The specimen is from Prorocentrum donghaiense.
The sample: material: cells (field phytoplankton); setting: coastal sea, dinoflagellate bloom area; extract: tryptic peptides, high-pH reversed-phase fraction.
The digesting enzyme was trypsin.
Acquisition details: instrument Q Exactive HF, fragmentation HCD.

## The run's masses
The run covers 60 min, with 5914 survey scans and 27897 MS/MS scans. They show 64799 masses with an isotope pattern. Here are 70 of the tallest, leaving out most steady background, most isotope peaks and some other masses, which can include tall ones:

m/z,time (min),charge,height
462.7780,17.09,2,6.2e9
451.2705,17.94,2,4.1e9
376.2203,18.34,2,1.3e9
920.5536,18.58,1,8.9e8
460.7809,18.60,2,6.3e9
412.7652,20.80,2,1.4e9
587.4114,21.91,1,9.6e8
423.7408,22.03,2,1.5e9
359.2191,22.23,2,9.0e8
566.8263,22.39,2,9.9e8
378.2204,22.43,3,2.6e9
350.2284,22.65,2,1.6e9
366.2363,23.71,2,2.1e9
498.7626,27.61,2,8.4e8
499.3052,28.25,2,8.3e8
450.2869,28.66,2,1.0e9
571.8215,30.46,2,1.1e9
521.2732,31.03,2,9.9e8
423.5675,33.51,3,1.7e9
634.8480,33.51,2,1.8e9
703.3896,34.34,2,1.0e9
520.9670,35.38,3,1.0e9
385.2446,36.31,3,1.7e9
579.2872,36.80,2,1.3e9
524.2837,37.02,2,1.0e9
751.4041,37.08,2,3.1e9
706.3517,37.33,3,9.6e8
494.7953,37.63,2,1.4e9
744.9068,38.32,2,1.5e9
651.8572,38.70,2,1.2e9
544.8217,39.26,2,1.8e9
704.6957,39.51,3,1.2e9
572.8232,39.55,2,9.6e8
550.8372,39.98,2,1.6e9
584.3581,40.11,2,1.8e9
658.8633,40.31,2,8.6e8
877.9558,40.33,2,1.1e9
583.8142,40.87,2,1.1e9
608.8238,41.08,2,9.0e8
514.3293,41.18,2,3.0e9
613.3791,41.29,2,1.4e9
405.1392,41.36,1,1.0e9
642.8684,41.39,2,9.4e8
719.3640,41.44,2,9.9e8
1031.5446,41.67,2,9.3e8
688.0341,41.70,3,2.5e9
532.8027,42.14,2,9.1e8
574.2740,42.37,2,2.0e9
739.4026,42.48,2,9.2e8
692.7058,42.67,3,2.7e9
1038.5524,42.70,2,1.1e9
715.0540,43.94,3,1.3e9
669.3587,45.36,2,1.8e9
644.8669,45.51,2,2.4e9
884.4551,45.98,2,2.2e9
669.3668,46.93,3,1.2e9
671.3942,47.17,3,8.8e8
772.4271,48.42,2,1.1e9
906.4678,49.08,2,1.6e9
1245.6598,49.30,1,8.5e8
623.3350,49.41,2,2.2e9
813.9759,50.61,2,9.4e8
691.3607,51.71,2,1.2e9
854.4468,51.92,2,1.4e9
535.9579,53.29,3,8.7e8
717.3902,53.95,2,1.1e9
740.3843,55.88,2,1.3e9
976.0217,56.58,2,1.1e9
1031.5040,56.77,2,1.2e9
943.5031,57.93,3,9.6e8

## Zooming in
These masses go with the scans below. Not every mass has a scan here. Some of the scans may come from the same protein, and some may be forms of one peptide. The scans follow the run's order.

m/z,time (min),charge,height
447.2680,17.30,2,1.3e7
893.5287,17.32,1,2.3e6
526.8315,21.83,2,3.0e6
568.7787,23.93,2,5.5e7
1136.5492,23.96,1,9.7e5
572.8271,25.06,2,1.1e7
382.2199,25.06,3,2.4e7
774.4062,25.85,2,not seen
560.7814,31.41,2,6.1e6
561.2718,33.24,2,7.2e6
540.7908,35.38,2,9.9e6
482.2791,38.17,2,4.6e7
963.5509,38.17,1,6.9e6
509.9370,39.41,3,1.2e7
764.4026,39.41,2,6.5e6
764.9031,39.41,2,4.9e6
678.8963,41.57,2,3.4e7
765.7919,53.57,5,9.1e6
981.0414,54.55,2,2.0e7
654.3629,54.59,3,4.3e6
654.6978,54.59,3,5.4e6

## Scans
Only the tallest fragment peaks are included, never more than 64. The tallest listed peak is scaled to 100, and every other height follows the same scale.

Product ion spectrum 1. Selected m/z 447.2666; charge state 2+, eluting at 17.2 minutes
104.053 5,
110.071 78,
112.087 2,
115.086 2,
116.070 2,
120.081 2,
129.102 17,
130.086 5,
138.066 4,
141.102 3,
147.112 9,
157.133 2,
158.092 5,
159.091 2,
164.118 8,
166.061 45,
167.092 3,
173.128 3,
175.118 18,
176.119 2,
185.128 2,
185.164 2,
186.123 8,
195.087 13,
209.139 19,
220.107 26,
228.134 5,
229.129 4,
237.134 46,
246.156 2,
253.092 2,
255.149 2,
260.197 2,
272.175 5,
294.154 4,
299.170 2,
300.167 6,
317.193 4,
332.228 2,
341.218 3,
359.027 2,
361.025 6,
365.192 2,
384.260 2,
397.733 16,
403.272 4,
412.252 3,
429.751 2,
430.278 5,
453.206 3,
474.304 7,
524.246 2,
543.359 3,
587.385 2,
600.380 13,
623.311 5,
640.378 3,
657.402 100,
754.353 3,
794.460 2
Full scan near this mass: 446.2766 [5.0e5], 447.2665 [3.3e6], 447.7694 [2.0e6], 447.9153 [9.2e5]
Peak annotations: imm. H (110.07); imm. R-NH3 (112.09); internal LA-CO (157.13); y1-NH3 (158.09); internal HG-CO (167.09); y1 (175.12); y1 iso1 (176.12); internal LA (185.13); internal HG (195.09); a2 (209.14); internal GGL (228.13); y2-NH3 (229.13); b2 (237.13); y2 (246.16); b3 (294.15); y3-NH3 (300.17); y3 (317.19); internal GGLL (341.22); internal HGGL (365.19); y8++ (397.73); y4 (430.28); y5 (543.36); y6 (600.38); y7-NH3 (640.38); y7 (657.40); y8 (794.46)
Top hit: VHGGLLAAR (confidence 90%)
Protein: MGS-like domain-containing protein (PCOR1329_LOCUS47688, A0ABN9UFV4, Prorocentrum cordatum)

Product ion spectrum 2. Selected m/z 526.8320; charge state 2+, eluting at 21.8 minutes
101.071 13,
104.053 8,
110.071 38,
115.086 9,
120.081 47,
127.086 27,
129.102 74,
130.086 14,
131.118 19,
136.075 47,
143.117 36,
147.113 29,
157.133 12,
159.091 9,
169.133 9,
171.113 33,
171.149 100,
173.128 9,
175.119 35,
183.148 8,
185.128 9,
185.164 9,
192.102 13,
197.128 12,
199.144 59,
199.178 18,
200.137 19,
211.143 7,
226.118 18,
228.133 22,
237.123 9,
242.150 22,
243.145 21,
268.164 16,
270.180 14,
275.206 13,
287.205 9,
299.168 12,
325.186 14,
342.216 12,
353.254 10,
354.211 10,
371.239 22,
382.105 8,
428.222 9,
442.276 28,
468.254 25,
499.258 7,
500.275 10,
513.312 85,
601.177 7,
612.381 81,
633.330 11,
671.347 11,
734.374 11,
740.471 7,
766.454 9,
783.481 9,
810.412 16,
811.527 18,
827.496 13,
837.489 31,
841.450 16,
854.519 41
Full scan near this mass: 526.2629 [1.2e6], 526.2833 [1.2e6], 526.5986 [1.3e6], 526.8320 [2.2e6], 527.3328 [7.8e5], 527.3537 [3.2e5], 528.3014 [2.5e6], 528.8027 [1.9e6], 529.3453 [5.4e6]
Peak annotations: no assignments
Top hit: not identified

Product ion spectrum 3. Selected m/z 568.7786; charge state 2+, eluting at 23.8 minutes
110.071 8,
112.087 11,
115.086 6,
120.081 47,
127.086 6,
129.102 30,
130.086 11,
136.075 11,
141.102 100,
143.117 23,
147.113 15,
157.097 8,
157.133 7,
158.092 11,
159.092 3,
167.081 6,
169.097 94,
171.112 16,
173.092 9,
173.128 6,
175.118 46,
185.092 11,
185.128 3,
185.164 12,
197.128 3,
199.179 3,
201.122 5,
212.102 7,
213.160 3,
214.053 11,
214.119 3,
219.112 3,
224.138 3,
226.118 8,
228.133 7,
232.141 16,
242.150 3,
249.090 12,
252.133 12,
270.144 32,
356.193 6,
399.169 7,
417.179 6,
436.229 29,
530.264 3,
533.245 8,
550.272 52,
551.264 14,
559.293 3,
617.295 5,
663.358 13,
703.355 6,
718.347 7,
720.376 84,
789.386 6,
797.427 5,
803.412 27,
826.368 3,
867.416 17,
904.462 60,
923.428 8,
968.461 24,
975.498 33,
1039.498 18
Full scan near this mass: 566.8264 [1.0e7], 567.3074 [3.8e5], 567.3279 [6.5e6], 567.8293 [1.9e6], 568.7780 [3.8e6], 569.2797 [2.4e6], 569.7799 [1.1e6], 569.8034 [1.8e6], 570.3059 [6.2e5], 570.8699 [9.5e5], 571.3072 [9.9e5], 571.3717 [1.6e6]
Peak annotations: imm. R-NH3 (112.09); imm. F (120.08); a2 (141.10); internal GI-CO (143.12); y1-NH3 (158.09); b2 (169.10); internal GI (171.11); internal AT (173.09); y1 (175.12); internal IN (228.13); y2 (232.14); a3 (242.15); internal TM(ox) (249.09); b3-H2O (252.13); b3 (270.14); b4-H2O (399.17); b4 (417.18); y4 (436.23); y5-NH3 (533.25); y5 (550.27); y6 (663.36); y7-NH3 (703.36); y7 (720.38); y8-CH4SO (803.41); y8 (867.42); y9-CH4SO (904.46); y9 (968.46); y10-CH4SO (975.50); y10 (1039.50)
Top hit: PATM(ox)GINGFGR (confidence 99%)
Protein: Glyceraldehyde-3-phosphate dehydrogenase (PCOR1329_LOCUS39799, A0ABN9TLY5, Prorocentrum cordatum)

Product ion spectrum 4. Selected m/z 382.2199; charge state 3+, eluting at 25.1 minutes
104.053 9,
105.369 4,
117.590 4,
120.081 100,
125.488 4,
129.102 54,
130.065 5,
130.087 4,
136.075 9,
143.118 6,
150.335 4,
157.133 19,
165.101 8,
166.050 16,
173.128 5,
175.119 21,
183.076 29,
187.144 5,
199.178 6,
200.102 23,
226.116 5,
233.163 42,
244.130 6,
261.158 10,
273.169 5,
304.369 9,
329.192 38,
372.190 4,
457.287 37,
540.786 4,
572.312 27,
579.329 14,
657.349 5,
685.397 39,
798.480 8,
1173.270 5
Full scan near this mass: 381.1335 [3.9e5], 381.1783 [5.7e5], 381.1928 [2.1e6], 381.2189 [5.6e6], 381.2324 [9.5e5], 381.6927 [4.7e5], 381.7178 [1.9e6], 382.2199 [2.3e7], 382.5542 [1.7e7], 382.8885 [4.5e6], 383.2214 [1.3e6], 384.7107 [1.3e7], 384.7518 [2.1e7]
Peak annotations: imm. F (120.08); y3++ (165.10); y1 (175.12); b2-NH3 (183.08); b2 (200.10); internal FI-CO (233.16); internal DK (244.13); internal FI (261.16); y3 (329.19); y4 (457.29); y5 (572.31); y6 (685.40); y7 (798.48)
Top hit: AQFILDKPGR (confidence 99%)
Protein: Calcium-dependent protein kinase (PCOR1329_LOCUS27838, A0ABN9SBK2, Prorocentrum cordatum)

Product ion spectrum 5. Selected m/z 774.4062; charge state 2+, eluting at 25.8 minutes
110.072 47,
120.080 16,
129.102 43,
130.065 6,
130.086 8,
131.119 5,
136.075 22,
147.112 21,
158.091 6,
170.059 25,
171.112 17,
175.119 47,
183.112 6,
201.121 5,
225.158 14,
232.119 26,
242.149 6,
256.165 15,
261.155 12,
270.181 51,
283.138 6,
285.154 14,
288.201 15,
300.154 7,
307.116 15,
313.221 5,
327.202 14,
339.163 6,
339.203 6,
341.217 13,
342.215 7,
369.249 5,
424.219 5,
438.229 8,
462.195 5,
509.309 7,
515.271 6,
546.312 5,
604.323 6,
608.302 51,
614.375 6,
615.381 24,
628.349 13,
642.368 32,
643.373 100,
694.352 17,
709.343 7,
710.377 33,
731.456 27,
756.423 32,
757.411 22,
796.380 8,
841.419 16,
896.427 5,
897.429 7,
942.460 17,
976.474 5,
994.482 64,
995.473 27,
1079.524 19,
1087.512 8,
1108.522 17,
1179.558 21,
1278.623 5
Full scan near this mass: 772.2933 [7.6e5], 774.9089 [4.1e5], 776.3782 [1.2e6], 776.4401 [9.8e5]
Peak annotations: y1-H2O (129.10); y1-NH3 (130.09); imm. Y (136.08); y1 (147.11); b2 (171.11); internal GVV (256.17); y2 (261.16); b3 (270.18); internal ANP (283.14); internal VAN (285.15); internal GVVA (327.20); b4 (369.25); y3 (424.22); internal PSYN (462.20); y5 (608.30); y6 (709.34); y7 (796.38); y8 (897.43); y9-H2O (976.47); y9 (994.48); y10 (1108.52); y11 (1179.56); y12 (1278.62)
Top hit: LGVVANPTSTPSYNK (confidence 99%)
Protein: Uncharacterized protein (PCOR1329_LOCUS63044, A0ABN9W4T5, Prorocentrum cordatum)

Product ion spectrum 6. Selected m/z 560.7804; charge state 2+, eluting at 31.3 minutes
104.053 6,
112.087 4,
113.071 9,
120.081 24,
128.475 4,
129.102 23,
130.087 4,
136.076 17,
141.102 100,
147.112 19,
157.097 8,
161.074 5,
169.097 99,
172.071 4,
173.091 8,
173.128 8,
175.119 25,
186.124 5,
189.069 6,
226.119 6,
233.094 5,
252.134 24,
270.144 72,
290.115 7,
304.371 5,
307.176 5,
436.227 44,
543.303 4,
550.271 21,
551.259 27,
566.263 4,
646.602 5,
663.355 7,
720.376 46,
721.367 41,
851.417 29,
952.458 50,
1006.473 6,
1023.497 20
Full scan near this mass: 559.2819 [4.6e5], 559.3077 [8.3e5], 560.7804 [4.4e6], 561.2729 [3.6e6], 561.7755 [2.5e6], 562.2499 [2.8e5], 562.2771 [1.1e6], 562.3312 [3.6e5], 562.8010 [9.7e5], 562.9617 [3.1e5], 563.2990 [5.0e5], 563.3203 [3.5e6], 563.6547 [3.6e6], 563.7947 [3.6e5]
Compared with scan 3, the neutral mass is about 16.00 Da lighter. The peaks in common include that scan's b2, b3, y1, y4, y5, y6 and y7. Shifted by that mass: scan 3's y8 to 851.42, y9 to 952.46, y10 to 1023.50.
Peak annotations: imm. M (104.05); imm. R-NH3 (112.09); imm. F (120.08); a2 (141.10); internal MG-CO (161.07); b2 (169.10); internal NG (172.07); internal AT (173.09); y1 (175.12); internal MG (189.07); internal TM (233.09); b3-H2O (252.13); b3 (270.14); internal TMG (290.12); y4 (436.23); y5 (550.27); y6 (663.36); y7 (720.38); y8 (851.42); y9 (952.46); y10-NH3 (1006.47); y10 (1023.50)
Top hit: PATMGINGFGR (confidence 99%)
Protein: Glyceraldehyde-3-phosphate dehydrogenase (PCOR1329_LOCUS39799, A0ABN9TLY5, Prorocentrum cordatum)

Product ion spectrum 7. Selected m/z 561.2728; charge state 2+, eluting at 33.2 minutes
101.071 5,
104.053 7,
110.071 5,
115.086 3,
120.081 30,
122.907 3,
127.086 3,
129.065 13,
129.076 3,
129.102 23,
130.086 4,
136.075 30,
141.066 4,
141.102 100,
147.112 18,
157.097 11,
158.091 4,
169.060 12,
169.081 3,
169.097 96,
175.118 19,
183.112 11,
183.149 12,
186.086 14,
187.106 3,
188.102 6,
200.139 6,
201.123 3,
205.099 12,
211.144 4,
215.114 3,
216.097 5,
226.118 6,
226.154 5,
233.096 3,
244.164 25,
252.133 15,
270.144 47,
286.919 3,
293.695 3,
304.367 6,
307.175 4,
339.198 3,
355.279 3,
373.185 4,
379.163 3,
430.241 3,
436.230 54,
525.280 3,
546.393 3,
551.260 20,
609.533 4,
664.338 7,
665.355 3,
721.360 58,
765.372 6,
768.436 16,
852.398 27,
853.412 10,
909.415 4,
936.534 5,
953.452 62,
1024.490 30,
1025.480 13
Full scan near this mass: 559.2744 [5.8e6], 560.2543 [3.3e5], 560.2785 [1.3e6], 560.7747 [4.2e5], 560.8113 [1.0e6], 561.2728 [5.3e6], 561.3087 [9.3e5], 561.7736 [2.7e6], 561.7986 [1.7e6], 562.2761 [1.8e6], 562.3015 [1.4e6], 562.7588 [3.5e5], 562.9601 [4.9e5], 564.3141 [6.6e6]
Compared with scan 6, this peptide measures about 0.98 Da heavier. Recurring here: that scan's b2, b3, y1 and y4. Shifted by that mass: that scan's y5 to 551.26, y6 to 664.34, y7 to 721.36, y8 to 852.40, y9 to 953.45.
Peak annotations: imm. M (104.05); imm. F (120.08); a2 (141.10); y1-NH3 (158.09); b2 (169.10); y1 (175.12); internal TM-CO (205.10); y2-NH3 (215.11); internal TM (233.10); b3-H2O (252.13); b3 (270.14); y4 (436.23); y5 (551.26); y6 (664.34); y7 (721.36); y8 (852.40); y9 (953.45); y10 (1024.49)
Top hit: PATMGIN(deam)GFGR (confidence 99%)
Protein: Glyceraldehyde-3-phosphate dehydrogenase (PCOR1329_LOCUS39799, A0ABN9TLY5, Prorocentrum cordatum)

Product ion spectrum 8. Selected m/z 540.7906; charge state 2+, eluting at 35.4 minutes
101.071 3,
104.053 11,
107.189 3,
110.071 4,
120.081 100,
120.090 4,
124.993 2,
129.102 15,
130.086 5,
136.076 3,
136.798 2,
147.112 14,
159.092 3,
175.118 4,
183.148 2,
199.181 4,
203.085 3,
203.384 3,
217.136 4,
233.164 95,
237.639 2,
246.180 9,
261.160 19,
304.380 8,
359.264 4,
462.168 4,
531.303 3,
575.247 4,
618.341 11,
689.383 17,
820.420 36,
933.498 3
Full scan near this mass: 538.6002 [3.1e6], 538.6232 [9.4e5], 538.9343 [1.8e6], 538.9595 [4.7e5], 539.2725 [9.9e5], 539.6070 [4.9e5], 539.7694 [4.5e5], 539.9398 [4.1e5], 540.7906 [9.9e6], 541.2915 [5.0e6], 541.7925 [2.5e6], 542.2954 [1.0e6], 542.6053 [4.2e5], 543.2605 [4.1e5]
Peak annotations: imm. M (104.05); imm. F (120.08); y1-H2O (129.10); y1-NH3 (130.09); y1 (147.11); internal MA (203.09); a2 (233.16); y2 (246.18); b2 (261.16); y3 (359.26); y5 (531.30); y6 (618.34); y7 (689.38); y8 (820.42); y9 (933.50)
Top hit: FIMASGDLVK (confidence 99%)
Protein: Transmembrane BAX inhibitor motif-containing protein 4 (PCOR1329_LOCUS65383, A0ABN9WA29, Prorocentrum cordatum)

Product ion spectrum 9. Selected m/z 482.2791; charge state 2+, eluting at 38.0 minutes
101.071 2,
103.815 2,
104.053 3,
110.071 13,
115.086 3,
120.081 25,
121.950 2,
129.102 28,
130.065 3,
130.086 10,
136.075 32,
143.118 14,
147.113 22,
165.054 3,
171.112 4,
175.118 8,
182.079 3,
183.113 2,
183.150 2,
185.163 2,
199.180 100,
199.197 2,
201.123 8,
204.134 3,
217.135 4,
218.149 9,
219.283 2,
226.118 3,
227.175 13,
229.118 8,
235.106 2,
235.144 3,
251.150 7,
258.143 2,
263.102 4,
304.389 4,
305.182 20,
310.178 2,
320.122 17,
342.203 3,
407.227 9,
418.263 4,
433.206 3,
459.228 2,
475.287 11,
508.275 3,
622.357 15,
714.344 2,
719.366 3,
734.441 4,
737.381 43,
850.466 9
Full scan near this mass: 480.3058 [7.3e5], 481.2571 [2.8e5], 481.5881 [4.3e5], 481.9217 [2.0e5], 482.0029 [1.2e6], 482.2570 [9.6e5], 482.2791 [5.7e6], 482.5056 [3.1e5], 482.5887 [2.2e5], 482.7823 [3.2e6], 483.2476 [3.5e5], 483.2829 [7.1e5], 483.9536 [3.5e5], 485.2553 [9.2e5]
Peak annotations: imm. F (120.08); y1-H2O (129.10); y1-NH3 (130.09); internal GL-CO (143.12); y1 (147.11); internal GL (171.11); a2 (199.18); y2-NH3 (201.12); y2 (218.15); b2 (227.18); internal ID (229.12); internal DF-CO (235.11); internal GLS (258.14); internal DF (263.10); y3 (305.18); internal DFG (320.12); b3 (342.20); y4 (418.26); internal IDFG (433.21); y5 (475.29); y6 (622.36); y7-H2O (719.37); y7 (737.38); y8 (850.47)
Top hit: LIDFGLSAK (confidence 99%)
Protein: Calcium-dependent protein kinase (PCOR1329_LOCUS27838, A0ABN9SBK2, Prorocentrum cordatum)

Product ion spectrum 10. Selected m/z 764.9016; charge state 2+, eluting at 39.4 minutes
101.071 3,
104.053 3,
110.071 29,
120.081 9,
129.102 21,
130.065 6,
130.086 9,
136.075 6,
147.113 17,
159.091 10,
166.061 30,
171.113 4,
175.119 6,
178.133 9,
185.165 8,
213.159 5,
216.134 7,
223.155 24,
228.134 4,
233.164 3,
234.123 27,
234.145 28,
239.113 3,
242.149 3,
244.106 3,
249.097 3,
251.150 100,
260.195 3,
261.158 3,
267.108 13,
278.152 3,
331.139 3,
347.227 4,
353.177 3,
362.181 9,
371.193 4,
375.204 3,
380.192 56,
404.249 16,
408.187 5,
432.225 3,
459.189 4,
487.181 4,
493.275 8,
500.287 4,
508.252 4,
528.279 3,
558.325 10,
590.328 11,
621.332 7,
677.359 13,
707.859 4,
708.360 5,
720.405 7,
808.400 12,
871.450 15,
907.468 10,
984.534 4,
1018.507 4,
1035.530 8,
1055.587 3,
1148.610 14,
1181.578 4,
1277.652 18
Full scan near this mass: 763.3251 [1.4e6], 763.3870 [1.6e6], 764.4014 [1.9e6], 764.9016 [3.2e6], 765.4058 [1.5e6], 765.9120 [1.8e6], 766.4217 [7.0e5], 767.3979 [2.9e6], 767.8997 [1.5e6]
Peak annotations: imm. Q (101.07); imm. M (104.05); imm. H (110.07); y1-H2O (129.10); y1-NH3 (130.09); y1 (147.11); imm. W (159.09); internal GI (171.11); y2-H2O (216.13); a2 (223.16); internal QV (228.13); y2 (234.15); internal HE-CO (239.11); internal LQ (242.15); internal WG (244.11); internal HE-H2O (249.10); b2 (251.15); internal HE (267.11); internal SWG (331.14); y3 (347.23); b3-H2O (362.18); internal ELQ (371.19); b3 (380.19); y4 (404.25); b4 (493.28); internal HELQ (508.25); y5 (590.33); b5 (621.33); y6 (677.36); y12++ (707.86); y12++ iso1 (708.36); b6 (720.41); y7 (808.40); y8 (907.47); y9-NH3 (1018.51); y9 (1035.53); y10 (1148.61); b10 (1181.58); y11 (1277.65)
Top hit: LHELQVMSWGISK as its M+1 isotope (confidence 99%)
Protein: Plastid lipid-associated protein/fibrillin conserved domain-containing protein (PCOR1329_LOCUS22827, A0ABN9RQW1, Prorocentrum cordatum)

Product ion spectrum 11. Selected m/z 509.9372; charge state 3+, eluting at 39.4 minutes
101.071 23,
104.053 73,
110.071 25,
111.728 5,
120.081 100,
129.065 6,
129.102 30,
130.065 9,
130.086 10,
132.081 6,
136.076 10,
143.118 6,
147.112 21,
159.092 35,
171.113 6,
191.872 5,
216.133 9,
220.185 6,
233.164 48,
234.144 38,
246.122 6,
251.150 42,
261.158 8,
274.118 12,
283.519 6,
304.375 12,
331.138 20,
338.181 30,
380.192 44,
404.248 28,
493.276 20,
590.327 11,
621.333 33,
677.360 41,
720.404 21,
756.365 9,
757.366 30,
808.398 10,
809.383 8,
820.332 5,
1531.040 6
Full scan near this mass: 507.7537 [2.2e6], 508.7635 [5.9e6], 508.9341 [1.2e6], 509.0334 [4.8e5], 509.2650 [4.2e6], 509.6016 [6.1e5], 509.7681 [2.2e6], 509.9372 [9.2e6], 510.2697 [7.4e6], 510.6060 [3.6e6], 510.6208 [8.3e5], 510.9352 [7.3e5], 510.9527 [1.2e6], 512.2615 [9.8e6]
Peak annotations: imm. Q (101.07); imm. M (104.05); imm. H (110.07); y1-H2O (129.10); y1-NH3 (130.09); internal GI-CO (143.12); y1 (147.11); imm. W (159.09); internal GI (171.11); y2-H2O (216.13); y2 (234.14); internal SW-CO (246.12); b2 (251.15); internal SW (274.12); internal SWG (331.14); b3 (380.19); y4 (404.25); b4 (493.28); y5 (590.33); b5 (621.33); y6 (677.36); b6 (720.40); y7 (808.40)
Top hit: LHELQVMSWGISK (confidence 99%)
Protein: Plastid lipid-associated protein/fibrillin conserved domain-containing protein (PCOR1329_LOCUS22827, A0ABN9RQW1, Prorocentrum cordatum)

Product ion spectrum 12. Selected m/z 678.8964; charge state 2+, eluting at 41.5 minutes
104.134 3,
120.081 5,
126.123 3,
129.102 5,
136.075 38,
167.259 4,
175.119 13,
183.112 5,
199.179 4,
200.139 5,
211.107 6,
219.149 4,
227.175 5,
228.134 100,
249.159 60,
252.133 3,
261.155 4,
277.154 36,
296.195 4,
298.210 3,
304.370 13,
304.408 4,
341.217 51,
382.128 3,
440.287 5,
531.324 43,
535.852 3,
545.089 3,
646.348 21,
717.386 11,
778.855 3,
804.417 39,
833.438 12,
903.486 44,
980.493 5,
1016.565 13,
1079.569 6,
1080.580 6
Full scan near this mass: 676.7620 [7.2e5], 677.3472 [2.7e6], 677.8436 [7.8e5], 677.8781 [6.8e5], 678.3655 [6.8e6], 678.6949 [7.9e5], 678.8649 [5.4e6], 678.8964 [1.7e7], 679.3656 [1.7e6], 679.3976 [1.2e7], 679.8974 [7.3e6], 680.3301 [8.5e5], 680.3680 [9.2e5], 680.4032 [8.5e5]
Peak annotations: y1 (175.12); internal LL-CO (199.18); a2 (200.14); b2-NH3 (211.11); internal LL (227.18); b2 (228.13); b3 (341.22); internal NLLV (440.29); y5 (531.32); y6 (646.35); y7 (717.39); y8 (804.42); y9 (903.49); y10 (1016.57)
Top hit: LNLLVSAN(deam)GSVLR (confidence 99%)
Protein: MHD domain-containing protein (PCOR1329_LOCUS22289, A0ABN9RQT0, Prorocentrum cordatum)

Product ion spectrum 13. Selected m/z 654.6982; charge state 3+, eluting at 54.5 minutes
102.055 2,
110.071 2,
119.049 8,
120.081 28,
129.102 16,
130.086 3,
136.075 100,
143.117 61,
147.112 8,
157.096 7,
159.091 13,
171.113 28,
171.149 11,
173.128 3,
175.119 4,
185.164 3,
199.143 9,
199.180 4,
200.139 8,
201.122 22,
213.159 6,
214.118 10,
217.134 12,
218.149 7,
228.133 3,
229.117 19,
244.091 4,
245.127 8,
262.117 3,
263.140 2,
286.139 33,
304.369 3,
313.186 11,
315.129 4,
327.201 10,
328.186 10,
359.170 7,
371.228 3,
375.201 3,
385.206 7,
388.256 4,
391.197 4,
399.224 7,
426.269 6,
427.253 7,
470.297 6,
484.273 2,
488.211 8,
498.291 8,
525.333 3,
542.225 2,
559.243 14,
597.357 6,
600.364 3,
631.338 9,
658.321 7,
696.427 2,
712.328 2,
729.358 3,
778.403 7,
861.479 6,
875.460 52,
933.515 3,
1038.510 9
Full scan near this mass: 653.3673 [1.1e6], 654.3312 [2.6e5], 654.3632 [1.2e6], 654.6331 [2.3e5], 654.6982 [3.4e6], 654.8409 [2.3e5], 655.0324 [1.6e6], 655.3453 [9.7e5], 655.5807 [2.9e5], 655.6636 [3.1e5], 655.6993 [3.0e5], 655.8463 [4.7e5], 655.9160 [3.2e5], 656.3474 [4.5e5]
Peak annotations: imm. E (102.06); imm. F (120.08); y1-H2O (129.10); y1-NH3 (130.09); imm. Y (136.08); a2 (143.12); y1 (147.11); b2 (171.11); internal VV-CO (171.15); internal LV-CO (185.16); internal VV (199.14); y2-H2O (200.14); y2-NH3 (201.12); internal LV (213.16); internal VN (214.12); internal PF-CO (217.13); y2 (218.15); internal NL (228.13); internal ID (229.12); internal NE (244.09); internal PF (245.13); internal FN (262.12); b3 (286.14); internal VVN (313.19); internal NEA (315.13); internal VNL (327.20); internal DLV (328.19); internal PFN (359.17); y4-NH3 (371.23); y4 (388.26); internal NLY (391.20); b4 (399.22); internal VVNL (426.27); internal DLVV (427.25); a5 (470.30); internal PFNE (488.21); b5 (498.29); b6 (597.36); y6 (631.34); internal PFNEAV (658.32); b7 (696.43); y7 (778.40); y8 (875.46); y9 (1038.51)
Top hit: GIDLVVVNLYPFNEAVAK as its M+1 isotope (confidence 98%)
Protein: MGS-like domain-containing protein (PCOR1329_LOCUS47688, A0ABN9UFV4, Prorocentrum cordatum)

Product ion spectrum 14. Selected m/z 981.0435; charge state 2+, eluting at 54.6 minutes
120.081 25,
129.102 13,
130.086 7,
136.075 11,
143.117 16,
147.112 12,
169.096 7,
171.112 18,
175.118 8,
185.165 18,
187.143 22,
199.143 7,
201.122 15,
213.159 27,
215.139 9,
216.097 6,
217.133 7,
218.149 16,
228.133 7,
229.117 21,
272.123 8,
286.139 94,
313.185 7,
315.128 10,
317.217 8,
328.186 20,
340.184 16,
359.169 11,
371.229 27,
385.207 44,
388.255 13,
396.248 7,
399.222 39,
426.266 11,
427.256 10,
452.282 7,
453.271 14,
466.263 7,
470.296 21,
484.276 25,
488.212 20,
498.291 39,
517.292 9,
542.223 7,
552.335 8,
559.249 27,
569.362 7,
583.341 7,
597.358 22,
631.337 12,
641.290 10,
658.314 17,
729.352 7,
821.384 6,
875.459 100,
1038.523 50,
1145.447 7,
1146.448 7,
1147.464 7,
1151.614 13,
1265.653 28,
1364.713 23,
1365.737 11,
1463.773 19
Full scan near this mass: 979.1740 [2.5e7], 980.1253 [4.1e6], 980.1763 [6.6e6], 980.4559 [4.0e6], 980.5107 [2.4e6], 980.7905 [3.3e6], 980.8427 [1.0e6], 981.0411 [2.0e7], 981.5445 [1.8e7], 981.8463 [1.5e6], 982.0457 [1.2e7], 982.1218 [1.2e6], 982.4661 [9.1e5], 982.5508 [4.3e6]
Peak annotations: imm. F (120.08); y1-H2O (129.10); y1-NH3 (130.09); imm. Y (136.08); a2 (143.12); y1 (147.11); b2 (171.11); internal LV-CO (185.17); internal VV (199.14); y2-NH3 (201.12); internal LV (213.16); y2 (218.15); internal NL (228.13); internal ID (229.12); b3 (286.14); internal VVN (313.19); internal NEA (315.13); y3 (317.22); internal DLV (328.19); internal PFN (359.17); y4-NH3 (371.23); y4 (388.26); b4 (399.22); internal VVNL (426.27); internal DLVV (427.26); a5 (470.30); internal PFNE (488.21); b5 (498.29); y5 (517.29); internal PFNEA (559.25); a6 (569.36); b6 (597.36); y6 (631.34); internal PFNEAV (658.31); y8 (875.46); y9 (1038.52); y10 (1151.61); y11 (1265.65); y12 (1364.71); y13 (1463.77)
Top hit: GIDLVVVNLYPFNEAVAK (confidence 99%)
Protein: MGS-like domain-containing protein (PCOR1329_LOCUS47688, A0ABN9UFV4, Prorocentrum cordatum)

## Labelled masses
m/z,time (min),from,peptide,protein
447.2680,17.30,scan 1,VHGGLLAAR,MGS-like domain-containing protein (A0ABN9UFV4)
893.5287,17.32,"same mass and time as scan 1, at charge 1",VHGGLLAAR,MGS-like domain-containing protein (A0ABN9UFV4)
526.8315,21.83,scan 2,no label,-
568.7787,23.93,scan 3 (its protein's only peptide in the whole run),PATM(ox)GINGFGR,Glyceraldehyde-3-phosphate dehydrogenase (A0ABN9TLY5) (rests on one peptide)
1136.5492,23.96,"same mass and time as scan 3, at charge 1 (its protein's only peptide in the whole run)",PATM(ox)GINGFGR,Glyceraldehyde-3-phosphate dehydrogenase (A0ABN9TLY5) (rests on one peptide)
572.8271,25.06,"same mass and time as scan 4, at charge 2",AQFILDKPGR,Calcium-dependent protein kinase (A0ABN9SBK2)
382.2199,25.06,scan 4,AQFILDKPGR,Calcium-dependent protein kinase (A0ABN9SBK2)
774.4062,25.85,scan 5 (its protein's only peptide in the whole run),LGVVANPTSTPSYNK,Uncharacterized protein (A0ABN9W4T5) (rests on one peptide)
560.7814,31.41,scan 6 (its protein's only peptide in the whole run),PATMGINGFGR,Glyceraldehyde-3-phosphate dehydrogenase (A0ABN9TLY5) (rests on one peptide)
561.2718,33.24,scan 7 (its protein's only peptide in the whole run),PATMGIN(deam)GFGR,Glyceraldehyde-3-phosphate dehydrogenase (A0ABN9TLY5) (rests on one peptide)
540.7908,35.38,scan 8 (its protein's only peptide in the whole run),FIMASGDLVK,Transmembrane BAX inhibitor motif-containing protein 4 (A0ABN9WA29) (rests on one peptide)
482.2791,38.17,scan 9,LIDFGLSAK,Calcium-dependent protein kinase (A0ABN9SBK2)
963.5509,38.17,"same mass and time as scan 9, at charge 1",LIDFGLSAK,Calcium-dependent protein kinase (A0ABN9SBK2)
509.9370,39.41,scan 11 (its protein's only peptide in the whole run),LHELQVMSWGISK,Plastid lipid-associated protein/fibrillin conserved domain-containing protein (A0ABN9RQW1) (rests on one peptide)
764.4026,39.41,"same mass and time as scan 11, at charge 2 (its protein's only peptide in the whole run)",LHELQVMSWGISK,Plastid lipid-associated protein/fibrillin conserved domain-containing protein (A0ABN9RQW1) (rests on one peptide)
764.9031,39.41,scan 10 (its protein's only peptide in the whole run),LHELQVMSWGISK as its M+1 isotope,Plastid lipid-associated protein/fibrillin conserved domain-containing protein (A0ABN9RQW1) (rests on one peptide)
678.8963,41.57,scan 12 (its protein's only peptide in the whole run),LNLLVSAN(deam)GSVLR,MHD domain-containing protein (A0ABN9RQT0) (rests on one peptide)
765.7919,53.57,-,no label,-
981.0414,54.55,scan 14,GIDLVVVNLYPFNEAVAK,MGS-like domain-containing protein (A0ABN9UFV4)
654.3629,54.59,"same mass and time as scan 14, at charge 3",GIDLVVVNLYPFNEAVAK,MGS-like domain-containing protein (A0ABN9UFV4)
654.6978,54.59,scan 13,GIDLVVVNLYPFNEAVAK as its M+1 isotope,MGS-like domain-containing protein (A0ABN9UFV4)

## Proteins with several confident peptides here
- Scans 1, 13 and 14: 2 peptides of MGS-like domain-containing protein (PCOR1329_LOCUS47688, A0ABN9UFV4, Prorocentrum cordatum). These scans cover residues 60-68 and 84-101 of its 419 residues.
- Scans 4 and 9: 2 peptides of Calcium-dependent protein kinase (PCOR1329_LOCUS27838, A0ABN9SBK2, Prorocentrum cordatum). These scans cover residues 48-57 and 206-214 of its 517 residues.